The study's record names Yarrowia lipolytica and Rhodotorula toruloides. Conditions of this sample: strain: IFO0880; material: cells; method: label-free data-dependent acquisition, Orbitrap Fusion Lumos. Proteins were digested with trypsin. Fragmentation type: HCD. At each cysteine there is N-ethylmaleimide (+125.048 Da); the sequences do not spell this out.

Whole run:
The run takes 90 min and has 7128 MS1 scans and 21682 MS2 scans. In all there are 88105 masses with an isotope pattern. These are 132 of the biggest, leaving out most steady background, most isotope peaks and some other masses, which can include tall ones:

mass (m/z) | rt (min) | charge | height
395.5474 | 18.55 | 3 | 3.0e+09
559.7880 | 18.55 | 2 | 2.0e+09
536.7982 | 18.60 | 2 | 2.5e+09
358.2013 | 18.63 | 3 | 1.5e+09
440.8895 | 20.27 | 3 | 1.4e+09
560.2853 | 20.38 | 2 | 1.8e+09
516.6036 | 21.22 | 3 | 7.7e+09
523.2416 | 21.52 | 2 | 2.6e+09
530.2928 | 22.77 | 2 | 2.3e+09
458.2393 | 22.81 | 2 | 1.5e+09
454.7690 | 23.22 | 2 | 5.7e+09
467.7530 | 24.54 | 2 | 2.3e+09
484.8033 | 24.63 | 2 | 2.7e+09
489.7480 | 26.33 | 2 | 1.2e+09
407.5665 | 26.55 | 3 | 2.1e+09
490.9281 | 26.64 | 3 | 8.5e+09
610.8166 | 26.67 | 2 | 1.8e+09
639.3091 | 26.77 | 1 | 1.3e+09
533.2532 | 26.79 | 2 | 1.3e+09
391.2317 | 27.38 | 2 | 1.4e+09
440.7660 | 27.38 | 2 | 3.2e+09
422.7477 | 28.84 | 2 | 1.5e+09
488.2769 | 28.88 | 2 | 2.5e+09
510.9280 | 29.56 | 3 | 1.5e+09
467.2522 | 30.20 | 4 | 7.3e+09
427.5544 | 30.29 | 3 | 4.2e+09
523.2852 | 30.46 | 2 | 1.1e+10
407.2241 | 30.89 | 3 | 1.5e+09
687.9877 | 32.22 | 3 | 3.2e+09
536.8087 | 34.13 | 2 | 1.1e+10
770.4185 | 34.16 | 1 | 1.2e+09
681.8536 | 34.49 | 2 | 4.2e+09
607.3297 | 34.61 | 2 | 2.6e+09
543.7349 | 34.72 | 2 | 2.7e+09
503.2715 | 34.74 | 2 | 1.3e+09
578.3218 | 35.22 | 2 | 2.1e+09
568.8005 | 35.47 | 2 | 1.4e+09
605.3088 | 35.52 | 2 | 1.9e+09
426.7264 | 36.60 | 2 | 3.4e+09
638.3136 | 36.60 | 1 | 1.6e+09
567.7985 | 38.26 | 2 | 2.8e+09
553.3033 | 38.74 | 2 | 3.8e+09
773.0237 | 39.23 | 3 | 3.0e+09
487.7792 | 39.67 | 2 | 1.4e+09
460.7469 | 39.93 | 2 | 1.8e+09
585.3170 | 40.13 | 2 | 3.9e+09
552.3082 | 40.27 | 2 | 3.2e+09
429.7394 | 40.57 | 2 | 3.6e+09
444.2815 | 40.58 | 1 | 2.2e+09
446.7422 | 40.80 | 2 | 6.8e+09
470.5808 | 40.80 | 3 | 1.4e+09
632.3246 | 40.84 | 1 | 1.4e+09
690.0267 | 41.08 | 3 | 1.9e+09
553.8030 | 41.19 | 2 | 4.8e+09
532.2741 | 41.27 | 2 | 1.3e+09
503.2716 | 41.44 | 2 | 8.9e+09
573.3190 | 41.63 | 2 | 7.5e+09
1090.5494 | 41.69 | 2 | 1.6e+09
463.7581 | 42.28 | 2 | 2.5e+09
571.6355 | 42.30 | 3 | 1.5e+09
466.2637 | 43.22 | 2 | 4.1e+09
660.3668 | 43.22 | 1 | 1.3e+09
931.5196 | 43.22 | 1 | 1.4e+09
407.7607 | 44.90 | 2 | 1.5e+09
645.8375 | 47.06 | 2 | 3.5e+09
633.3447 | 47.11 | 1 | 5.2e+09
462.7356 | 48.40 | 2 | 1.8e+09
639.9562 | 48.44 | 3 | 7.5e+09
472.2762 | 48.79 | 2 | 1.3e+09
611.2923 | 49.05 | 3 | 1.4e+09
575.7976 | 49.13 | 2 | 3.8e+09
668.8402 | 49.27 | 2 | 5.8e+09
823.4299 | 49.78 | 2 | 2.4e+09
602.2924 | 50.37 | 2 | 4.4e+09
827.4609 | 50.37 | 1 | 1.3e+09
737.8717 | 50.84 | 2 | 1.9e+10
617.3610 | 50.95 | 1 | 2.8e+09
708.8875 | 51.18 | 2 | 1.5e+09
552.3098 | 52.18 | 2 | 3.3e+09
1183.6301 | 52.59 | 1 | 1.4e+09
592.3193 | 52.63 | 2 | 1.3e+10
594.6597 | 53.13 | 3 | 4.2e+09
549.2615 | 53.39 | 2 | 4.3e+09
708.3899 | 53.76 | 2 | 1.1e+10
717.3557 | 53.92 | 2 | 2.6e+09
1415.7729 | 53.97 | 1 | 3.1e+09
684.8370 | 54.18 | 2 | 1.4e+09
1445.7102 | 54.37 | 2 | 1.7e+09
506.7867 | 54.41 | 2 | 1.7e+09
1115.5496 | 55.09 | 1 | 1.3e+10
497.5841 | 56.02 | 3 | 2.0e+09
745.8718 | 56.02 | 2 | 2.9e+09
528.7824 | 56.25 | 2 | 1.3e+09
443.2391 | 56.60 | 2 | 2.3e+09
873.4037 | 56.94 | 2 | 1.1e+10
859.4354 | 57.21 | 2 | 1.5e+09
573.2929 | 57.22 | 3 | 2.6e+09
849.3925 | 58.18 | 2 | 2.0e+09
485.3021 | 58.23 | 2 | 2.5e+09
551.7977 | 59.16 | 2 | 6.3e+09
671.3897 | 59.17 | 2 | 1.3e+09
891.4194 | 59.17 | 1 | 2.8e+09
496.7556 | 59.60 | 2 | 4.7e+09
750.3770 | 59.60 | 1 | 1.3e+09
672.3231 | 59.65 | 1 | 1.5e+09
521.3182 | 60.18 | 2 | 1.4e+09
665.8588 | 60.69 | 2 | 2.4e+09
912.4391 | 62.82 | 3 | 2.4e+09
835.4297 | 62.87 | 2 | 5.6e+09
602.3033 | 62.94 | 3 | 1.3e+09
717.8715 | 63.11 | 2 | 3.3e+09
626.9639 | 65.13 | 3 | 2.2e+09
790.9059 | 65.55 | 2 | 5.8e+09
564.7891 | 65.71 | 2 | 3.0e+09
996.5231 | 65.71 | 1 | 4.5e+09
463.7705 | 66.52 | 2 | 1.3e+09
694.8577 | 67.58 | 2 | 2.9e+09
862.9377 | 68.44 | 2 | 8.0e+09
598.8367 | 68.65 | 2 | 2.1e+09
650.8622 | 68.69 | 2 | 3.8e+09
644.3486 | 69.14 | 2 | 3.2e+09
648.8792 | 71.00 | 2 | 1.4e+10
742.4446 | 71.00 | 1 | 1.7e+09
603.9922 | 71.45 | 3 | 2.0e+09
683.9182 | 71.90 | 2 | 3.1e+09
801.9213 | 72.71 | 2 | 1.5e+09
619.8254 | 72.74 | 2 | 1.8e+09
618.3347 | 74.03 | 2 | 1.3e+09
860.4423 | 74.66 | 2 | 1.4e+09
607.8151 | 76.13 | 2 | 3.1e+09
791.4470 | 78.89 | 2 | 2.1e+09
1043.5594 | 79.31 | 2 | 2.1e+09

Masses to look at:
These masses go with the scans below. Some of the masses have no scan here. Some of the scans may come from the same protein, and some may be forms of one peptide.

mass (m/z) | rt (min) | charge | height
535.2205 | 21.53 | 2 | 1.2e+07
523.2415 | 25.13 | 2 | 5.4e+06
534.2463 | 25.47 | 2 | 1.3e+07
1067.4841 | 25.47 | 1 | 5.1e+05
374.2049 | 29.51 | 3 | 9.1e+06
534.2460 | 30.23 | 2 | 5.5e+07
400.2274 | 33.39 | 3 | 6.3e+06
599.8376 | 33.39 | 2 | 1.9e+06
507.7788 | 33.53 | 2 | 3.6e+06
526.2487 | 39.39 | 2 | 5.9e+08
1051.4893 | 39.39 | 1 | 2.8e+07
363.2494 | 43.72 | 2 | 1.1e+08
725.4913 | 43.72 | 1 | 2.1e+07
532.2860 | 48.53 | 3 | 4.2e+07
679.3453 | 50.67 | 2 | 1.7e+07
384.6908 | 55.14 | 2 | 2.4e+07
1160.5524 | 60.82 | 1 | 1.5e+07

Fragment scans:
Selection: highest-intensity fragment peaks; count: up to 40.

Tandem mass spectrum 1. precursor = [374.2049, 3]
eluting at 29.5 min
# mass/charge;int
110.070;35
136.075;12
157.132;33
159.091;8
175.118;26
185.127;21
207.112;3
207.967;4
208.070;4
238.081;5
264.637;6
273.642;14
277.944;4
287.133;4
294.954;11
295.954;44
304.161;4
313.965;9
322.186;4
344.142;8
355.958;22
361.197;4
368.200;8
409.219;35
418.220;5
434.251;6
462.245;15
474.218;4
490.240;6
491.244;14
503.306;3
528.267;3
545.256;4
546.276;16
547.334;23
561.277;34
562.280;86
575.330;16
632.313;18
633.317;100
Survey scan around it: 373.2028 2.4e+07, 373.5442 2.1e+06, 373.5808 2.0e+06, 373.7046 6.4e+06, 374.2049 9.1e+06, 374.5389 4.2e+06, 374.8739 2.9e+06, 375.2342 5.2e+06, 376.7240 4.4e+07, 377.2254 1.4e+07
Putative peptide: RFGTLHSFR
Conf.: 99%
Runners-up: none
Protein: RHTO0S01e14730g1_1 (RHTO0S_01e14730g, A0A061AN10)
Peak identities: y1 at 175.118 | y2 at 322.186 | y3 at 409.219 | y4 at 546.276 | y4(2+) at 273.642 | b3 at 361.197 | b4 at 462.245 | b5 at 575.330 | y4-H2O at 528.267 | y4-H2O(2+) at 264.637 | a4 at 434.251 | a5 at 547.334 | parent-H2O(3+) at 368.200 | H immonium at 110.070

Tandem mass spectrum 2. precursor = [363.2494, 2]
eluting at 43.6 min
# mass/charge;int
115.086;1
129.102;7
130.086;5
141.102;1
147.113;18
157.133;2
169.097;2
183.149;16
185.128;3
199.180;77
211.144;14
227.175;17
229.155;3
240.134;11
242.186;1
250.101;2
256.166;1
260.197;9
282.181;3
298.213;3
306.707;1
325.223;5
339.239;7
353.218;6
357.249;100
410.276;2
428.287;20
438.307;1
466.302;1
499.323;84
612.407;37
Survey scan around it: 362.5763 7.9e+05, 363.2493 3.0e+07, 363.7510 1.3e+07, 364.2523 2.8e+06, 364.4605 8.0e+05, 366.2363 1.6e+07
Putative peptide: LLAAPLK
Conf.: 95%
Runners-up: none
Protein: fructose-bisphosphate aldolase (FGENESH: predicted gene_7.294, A0A0K3CGG0)
Peak identities: y1 at 147.113 | y2 at 260.197 | y3 at 357.249 | y4 at 428.287 | y5 at 499.323 | y6 at 612.407 | y6(2+) at 306.707 | b2 at 227.175 | b3 at 298.213 | b5 at 466.302 | y1-H2O at 129.102 | y1-NH3 at 130.086 | y2-H2O at 242.186 | y3-H2O at 339.239 | y4-H2O at 410.276 | a2 at 199.180 | a5 at 438.307 | internal AP-CO at 141.102 | internal LA-CO at 157.133 | internal AP at 169.097 | internal PL-CO at 183.149 | internal LA at 185.128 | internal PL at 211.144 | internal AAP at 240.134 | internal LAA at 256.166 | internal APL at 282.181 | internal LAAP at 353.218

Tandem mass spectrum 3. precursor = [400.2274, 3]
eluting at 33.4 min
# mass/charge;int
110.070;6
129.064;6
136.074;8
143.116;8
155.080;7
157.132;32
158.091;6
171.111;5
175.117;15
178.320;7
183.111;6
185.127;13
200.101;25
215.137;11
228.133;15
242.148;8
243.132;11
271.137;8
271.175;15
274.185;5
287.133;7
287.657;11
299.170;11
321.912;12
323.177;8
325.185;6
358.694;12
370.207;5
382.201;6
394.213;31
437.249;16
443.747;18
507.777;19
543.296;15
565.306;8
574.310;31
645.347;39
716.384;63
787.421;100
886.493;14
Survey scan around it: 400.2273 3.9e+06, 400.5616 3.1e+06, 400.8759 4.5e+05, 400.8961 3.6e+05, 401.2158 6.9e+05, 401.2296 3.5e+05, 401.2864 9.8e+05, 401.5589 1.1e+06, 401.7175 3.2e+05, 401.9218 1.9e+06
Putative peptide: IAGAVAAAHYVR
Conf.: 99%
Runners-up: none
Protein: fructose-bisphosphate aldolase (FGENESH: predicted gene_7.294, A0A0K3CGG0)
Peak identities: y1 at 175.117 | y2 at 274.185 | y3 at 437.249 | y4 at 574.310 | y4(2+) at 287.657 | y5 at 645.347 | y5(2+) at 323.177 | y6 at 716.384 | y6(2+) at 358.694 | y7 at 787.421 | y7(2+) at 394.213 | y8 at 886.493 | y8(2+) at 443.747 | y10(2+) at 507.777 | y11(2+) at 543.296 | b2 at 185.127 | b3 at 242.148 | y1-NH3 at 158.091 | a2 at 157.132 | internal AG at 129.064 | internal AV-CO at 143.116 | internal AV at 171.111 | internal AGA at 200.101 | internal GAV at 228.133 | internal AGAV at 299.170 | H immonium at 110.070 | Y immonium at 136.074

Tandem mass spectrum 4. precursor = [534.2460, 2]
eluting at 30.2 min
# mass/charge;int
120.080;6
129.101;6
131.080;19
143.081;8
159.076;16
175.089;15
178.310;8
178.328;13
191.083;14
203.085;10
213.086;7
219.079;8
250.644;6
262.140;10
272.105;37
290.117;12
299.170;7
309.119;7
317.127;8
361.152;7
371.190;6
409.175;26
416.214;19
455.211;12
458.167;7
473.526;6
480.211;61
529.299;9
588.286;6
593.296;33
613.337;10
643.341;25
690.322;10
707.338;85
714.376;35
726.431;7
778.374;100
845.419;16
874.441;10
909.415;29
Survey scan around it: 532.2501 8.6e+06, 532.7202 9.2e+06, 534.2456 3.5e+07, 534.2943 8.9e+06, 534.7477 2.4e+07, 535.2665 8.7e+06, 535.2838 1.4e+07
Putative peptide: ASMANLAM[Oxidation]DK
Conf.: 99%
Runners-up: none
Protein: fructose-bisphosphate aldolase (FGENESH: predicted gene_7.294, A0A0K3CGG0)
Peak identities: y2 at 262.140 | y3 at 409.175 | y4 at 480.211 | y5 at 593.296 | y6 at 707.338 | y7 at 778.374 | y8 at 909.415 | y8(2+) at 455.211 | b2 at 159.076 | b3 at 290.117 | b4 at 361.152 | b6 at 588.286 | y1-H2O at 129.101 | y4-CH4SO at 416.214 | y5-CH4SO at 529.299 | y6-CH4SO at 643.341 | y7-CH4SO at 714.376 | y8-CH4SO at 845.419 | b3-H2O at 272.105 | b5-NH3 at 458.167 | a2 at 131.080 | internal MA-CO at 175.089 | internal SM-CO at 191.083 | internal MA at 203.085 | internal SM at 219.079 | internal ANL at 299.170 | internal MAN at 317.127

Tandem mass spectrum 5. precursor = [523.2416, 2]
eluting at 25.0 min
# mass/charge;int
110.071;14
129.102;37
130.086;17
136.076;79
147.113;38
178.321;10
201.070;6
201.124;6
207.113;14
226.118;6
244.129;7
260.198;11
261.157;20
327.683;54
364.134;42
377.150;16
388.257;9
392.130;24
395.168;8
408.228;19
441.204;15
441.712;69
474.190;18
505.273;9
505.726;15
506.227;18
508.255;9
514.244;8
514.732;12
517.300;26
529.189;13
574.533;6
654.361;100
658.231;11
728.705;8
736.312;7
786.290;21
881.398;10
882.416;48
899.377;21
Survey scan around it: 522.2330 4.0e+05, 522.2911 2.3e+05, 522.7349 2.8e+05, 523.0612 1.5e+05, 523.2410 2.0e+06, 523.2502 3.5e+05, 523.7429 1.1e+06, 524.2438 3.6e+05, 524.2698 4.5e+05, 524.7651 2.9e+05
Putative peptide: YCHEQLK
Conf.: 99%
Runners-up: none
Protein: fructose-bisphosphate aldolase (FGENESH: predicted gene_7.294, A0A0K3CGG0)
Peak identities: y1 at 147.113 | y2 at 260.198 | y3 at 388.257 | y4 at 517.300 | y5 at 654.361 | y5(2+) at 327.683 | y6 at 882.416 | y6(2+) at 441.712 | b2 at 392.130 | b3 at 529.189 | b4 at 658.231 | b5 at 786.290 | b6 at 899.377 | y1-H2O at 129.102 | y1-NH3 at 130.086 | a2 at 364.134 | parent-H2O(2+) at 514.244 | parent-NH3(2+) at 514.732 | internal HEQ at 395.168 | internal HEQL at 508.255 | H immonium at 110.071 | Y immonium at 136.076

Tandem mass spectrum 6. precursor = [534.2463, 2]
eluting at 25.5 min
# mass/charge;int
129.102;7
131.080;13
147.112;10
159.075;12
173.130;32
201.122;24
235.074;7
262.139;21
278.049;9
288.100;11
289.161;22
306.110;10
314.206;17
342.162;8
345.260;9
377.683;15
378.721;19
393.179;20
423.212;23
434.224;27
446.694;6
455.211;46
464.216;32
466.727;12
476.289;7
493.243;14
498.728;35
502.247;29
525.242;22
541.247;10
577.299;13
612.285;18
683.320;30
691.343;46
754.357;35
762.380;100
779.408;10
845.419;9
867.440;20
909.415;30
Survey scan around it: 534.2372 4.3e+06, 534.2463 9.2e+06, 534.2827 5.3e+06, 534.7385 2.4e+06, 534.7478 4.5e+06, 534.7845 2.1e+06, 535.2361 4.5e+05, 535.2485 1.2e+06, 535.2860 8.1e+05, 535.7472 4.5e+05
The same precursor as scan 4, but 5 min earlier. A modification may sit on another residue here, which would move the fragments between the two sites. Shared peaks include that scan's b2, y2, y8 and y8(2+).
Putative peptide: ASM[Oxidation]ANLAMDK
Conf.: 99%
Runners-up: none
Protein: fructose-bisphosphate aldolase (FGENESH: predicted gene_7.294, A0A0K3CGG0)
Peak identities: y1 at 147.112 | y2 at 262.139 | y3 at 393.179 | y4 at 464.216 | y5 at 577.299 | y6 at 691.343 | y7 at 762.380 | y8 at 909.415 | y8(2+) at 455.211 | y9(2+) at 498.728 | b2 at 159.075 | b3 at 306.110 | y1-H2O at 129.102 | y8-CH4SO at 845.419 | y8-CH4SO(2+) at 423.212 | y8-NH3(2+) at 446.694 | y9-CH4SO(2+) at 466.727 | b3-H2O at 288.100 | a2 at 131.080 | parent-CH4SO(2+) at 502.247 | parent-H2O(2+) at 525.242 | internal SM[Oxidation] at 235.074

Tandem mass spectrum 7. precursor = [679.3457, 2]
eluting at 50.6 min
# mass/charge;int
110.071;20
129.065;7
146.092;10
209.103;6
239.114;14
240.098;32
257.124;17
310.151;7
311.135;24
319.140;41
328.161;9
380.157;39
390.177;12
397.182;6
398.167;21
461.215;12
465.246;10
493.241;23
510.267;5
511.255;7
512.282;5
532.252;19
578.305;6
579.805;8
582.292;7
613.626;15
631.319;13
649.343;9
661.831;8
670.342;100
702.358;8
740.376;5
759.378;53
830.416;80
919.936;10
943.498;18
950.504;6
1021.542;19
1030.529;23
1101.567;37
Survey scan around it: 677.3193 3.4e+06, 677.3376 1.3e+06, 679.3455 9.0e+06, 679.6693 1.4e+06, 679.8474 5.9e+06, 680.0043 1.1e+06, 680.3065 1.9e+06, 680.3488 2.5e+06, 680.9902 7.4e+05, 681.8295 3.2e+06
Putative peptide: QQASIAGAVAAAHY
Conf.: 99%
Runners-up: none
Protein: fructose-bisphosphate aldolase (FGENESH: predicted gene_7.294, A0A0K3CGG0)
Peak identities: y2 at 319.140 | y3 at 390.177 | y4 at 461.215 | y5 at 532.252 | y6 at 631.319 | y7 at 702.358 | y8 at 759.378 | y9 at 830.416 | y10 at 943.498 | y11 at 1030.529 | y12 at 1101.567 | b2 at 257.124 | b3 at 328.161 | b2-H2O at 239.114 | b2-NH3 at 240.098 | b3-H2O at 310.151 | b3-NH3 at 311.135 | b4-H2O at 397.182 | b4-NH3 at 398.167 | b5-H2O at 510.267 | b5-NH3 at 511.255 | b6-NH3 at 582.292 | b11-H2O at 950.504 | b12-H2O at 1021.542 | b13-H2O(2+) at 579.805 | parent-H2O(2+) at 670.342 | internal AG at 129.065 | internal AH at 209.103 | H immonium at 110.071

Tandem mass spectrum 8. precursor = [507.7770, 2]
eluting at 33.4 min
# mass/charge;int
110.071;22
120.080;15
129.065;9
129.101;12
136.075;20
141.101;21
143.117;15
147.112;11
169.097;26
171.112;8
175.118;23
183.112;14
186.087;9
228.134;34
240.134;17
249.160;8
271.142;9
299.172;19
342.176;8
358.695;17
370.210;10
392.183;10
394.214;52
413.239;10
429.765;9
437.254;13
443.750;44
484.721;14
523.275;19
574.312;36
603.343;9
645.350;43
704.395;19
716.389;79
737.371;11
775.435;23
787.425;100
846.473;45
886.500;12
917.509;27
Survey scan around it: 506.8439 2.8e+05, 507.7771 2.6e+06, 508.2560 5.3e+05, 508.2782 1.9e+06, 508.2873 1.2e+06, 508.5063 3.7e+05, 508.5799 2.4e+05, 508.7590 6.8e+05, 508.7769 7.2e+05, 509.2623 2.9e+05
Relative to scan 3, the neutral mass is about 184.12 Da lighter. The peaks in common include scan 3's y4, y5, y6, y6(2+), y7, y7(2+), y8 and y8(2+).
Putative peptide: GAVAAAHYVR
Conf.: 99%
Runners-up: none
Protein: fructose-bisphosphate aldolase (FGENESH: predicted gene_7.294, A0A0K3CGG0)
Peak identities: y1 at 175.118 | y3 at 437.254 | y4 at 574.312 | y5 at 645.350 | y6 at 716.389 | y6(2+) at 358.695 | y7 at 787.425 | y7(2+) at 394.214 | y8 at 886.500 | y8(2+) at 443.750 | b2 at 129.065 | b3 at 228.134 | b4 at 299.172 | b5 at 370.210 | internal AV-CO at 143.117 | internal AV at 171.112 | H immonium at 110.071 | Y immonium at 136.075

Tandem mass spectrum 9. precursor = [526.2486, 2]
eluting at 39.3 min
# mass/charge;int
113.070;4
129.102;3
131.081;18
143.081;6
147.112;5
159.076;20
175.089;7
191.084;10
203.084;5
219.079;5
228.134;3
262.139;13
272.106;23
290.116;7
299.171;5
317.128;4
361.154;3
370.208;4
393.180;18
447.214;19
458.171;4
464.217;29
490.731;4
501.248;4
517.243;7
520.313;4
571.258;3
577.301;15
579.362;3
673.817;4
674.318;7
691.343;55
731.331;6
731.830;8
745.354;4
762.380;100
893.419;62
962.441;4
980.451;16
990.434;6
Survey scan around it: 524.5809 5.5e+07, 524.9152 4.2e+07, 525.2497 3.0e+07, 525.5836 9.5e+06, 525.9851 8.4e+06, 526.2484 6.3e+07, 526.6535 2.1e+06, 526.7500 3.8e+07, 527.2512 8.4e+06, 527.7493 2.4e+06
Relative to scan 4, the neutral mass is about 15.99 Da lighter. Shared peaks include that scan's b2, b3, b4 and y2. Moved by the same mass: that scan's y3 to 393.180, y4 to 464.217, y5 to 577.301, y6 to 691.343, y7 to 762.380.
Putative peptide: ASMANLAMDK
Conf.: 99%
Runners-up: none
Protein: fructose-bisphosphate aldolase (FGENESH: predicted gene_7.294, A0A0K3CGG0)
Peak identities: y1 at 147.112 | y2 at 262.139 | y3 at 393.180 | y4 at 464.217 | y5 at 577.301 | y6 at 691.343 | y7 at 762.380 | y8 at 893.419 | y8(2+) at 447.214 | y9 at 980.451 | y9(2+) at 490.731 | b2 at 159.076 | b3 at 290.116 | b4 at 361.154 | y1-H2O at 129.102 | y6-NH3 at 674.318 | y7-NH3 at 745.354 | y9-H2O at 962.441 | b3-H2O at 272.106 | b5-NH3 at 458.171 | b6-NH3 at 571.258 | a2 at 131.081 | parent-H2O(2+) at 517.243 | internal MA-CO at 175.089 | internal SM-CO at 191.084 | internal MA at 203.084 | internal SM at 219.079 | internal NL at 228.134 | internal ANL at 299.171 | internal MAN at 317.128 | internal ANLA at 370.208

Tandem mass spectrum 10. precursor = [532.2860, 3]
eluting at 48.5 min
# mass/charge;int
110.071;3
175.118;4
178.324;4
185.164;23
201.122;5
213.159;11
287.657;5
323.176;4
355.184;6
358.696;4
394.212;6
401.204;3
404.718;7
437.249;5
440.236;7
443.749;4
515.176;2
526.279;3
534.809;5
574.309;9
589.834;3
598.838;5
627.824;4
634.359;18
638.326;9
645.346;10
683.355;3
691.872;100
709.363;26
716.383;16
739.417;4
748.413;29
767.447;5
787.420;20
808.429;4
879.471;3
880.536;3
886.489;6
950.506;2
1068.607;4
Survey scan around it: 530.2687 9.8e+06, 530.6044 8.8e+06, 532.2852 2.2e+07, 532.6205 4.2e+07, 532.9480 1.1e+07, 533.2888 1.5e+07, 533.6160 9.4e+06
Against scan 3, the neutral mass is about 396.18 Da heavier. Recurring here: scan 3's y5, y5(2+), y6, y6(2+), y7, y7(2+), y8 and y8(2+). Shifted by that mass: that scan's b3 to 638.326 (b7 here).
Putative peptide: QQAS[Dehydrated]IAGAVAAAHYVR
Conf.: 80%
Runners-up: none
Protein: fructose-bisphosphate aldolase (FGENESH: predicted gene_7.294, A0A0K3CGG0), if the peptide is right
Peak identities: y1 at 175.118 | y3 at 437.249 | y4 at 574.309 | y4(2+) at 287.657 | y5 at 645.346 | y5(2+) at 323.176 | y6 at 716.383 | y6(2+) at 358.696 | y7 at 787.420 | y7(2+) at 394.212 | y8 at 886.489 | y8(2+) at 443.749 | b7 at 638.326 | b8 at 709.363 | b9 at 808.429 | b10 at 879.471 | b11 at 950.506 | parent-H2O(3+) at 526.279 | H immonium at 110.071

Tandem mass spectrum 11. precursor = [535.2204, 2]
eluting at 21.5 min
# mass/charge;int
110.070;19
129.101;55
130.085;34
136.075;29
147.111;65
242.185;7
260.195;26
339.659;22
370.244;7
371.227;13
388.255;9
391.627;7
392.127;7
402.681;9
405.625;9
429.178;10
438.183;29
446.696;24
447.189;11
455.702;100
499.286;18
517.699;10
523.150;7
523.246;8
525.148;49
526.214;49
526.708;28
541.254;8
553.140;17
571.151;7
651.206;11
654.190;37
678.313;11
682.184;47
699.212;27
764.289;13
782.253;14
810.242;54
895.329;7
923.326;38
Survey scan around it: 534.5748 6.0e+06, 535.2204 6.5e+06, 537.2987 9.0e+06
Against scan 5, the neutral mass is about 23.96 Da heavier. The peaks in common include scan 5's b2, y1, y2 and y3. Moved by the same mass: scan 5's b4 to 682.184, b5 to 810.242, b6 to 923.326, y4 to 541.254, y5 to 678.313.
Putative peptide: YCHEQLK, carrying an aluminium ion in place of three protons (+23.958 Da) at an undetermined site
Conf.: 90%
Runners-up: none
Protein: fructose-bisphosphate aldolase (FGENESH: predicted gene_7.294, A0A0K3CGG0)
Peak identities: y1 at 147.111 | y2 at 260.195 | y3 at 388.255 | y4 at 541.254 | y5 at 678.313 | y5(2+) at 339.659 | b2 at 392.127 | b4 at 682.184 | b5 at 810.242 | b5(2+) at 405.625 | b6 at 923.326 | y1-H2O at 129.101 | y1-NH3 at 130.085 | y2-H2O at 242.185 | y3-H2O at 370.244 | y3-NH3 at 371.227 | y4-H2O at 523.246 | a4 at 654.190 | a5 at 782.253 | a6 at 895.329 | parent-H2O(2+) at 526.214 | parent-NH3(2+) at 526.708 | H immonium at 110.070 | Y immonium at 136.075

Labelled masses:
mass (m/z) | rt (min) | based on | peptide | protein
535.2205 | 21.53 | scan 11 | YCHEQLK plus an aluminium ion in place of three protons (+23.958 Da), site not determined | fructose-bisphosphate aldolase (A0A0K3CGG0)
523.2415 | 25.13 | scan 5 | YCHEQLK | fructose-bisphosphate aldolase (A0A0K3CGG0)
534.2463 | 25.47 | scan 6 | ASM[Oxidation]ANLAMDK | fructose-bisphosphate aldolase (A0A0K3CGG0)
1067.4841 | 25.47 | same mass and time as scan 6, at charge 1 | ASM[Oxidation]ANLAMDK | fructose-bisphosphate aldolase (A0A0K3CGG0)
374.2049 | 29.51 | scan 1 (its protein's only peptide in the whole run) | RFGTLHSFR | RHTO0S01e14730g1_1 (A0A061AN10) (rests on one peptide)
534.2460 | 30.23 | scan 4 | ASMANLAM[Oxidation]DK | fructose-bisphosphate aldolase (A0A0K3CGG0)
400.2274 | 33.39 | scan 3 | IAGAVAAAHYVR | fructose-bisphosphate aldolase (A0A0K3CGG0)
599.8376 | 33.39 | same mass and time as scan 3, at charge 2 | IAGAVAAAHYVR | fructose-bisphosphate aldolase (A0A0K3CGG0)
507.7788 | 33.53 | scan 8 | GAVAAAHYVR | fructose-bisphosphate aldolase (A0A0K3CGG0)
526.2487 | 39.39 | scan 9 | ASMANLAMDK | fructose-bisphosphate aldolase (A0A0K3CGG0)
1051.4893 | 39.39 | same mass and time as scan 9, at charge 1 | ASMANLAMDK | fructose-bisphosphate aldolase (A0A0K3CGG0)
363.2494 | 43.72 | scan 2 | LLAAPLK | fructose-bisphosphate aldolase (A0A0K3CGG0)
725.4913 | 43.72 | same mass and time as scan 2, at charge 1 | LLAAPLK | fructose-bisphosphate aldolase (A0A0K3CGG0)
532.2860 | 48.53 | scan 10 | QQAS[Dehydrated]IAGAVAAAHYVR (uncertain) | fructose-bisphosphate aldolase (A0A0K3CGG0), if the peptide is right
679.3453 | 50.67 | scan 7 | QQASIAGAVAAAHY | fructose-bisphosphate aldolase (A0A0K3CGG0)
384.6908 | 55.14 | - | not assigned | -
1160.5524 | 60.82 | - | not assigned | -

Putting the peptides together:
- Scans 2, 3, 4, 5, 6, 7, 8, 9 and 11: 6 peptides of fructose-bisphosphate aldolase (FGENESH: predicted gene_7.294, A0A0K3CGG0). These scans cover residues 155-161, 170-179, 425-440 and 593-599 of its 705 residues. Scan 10 may belong here too.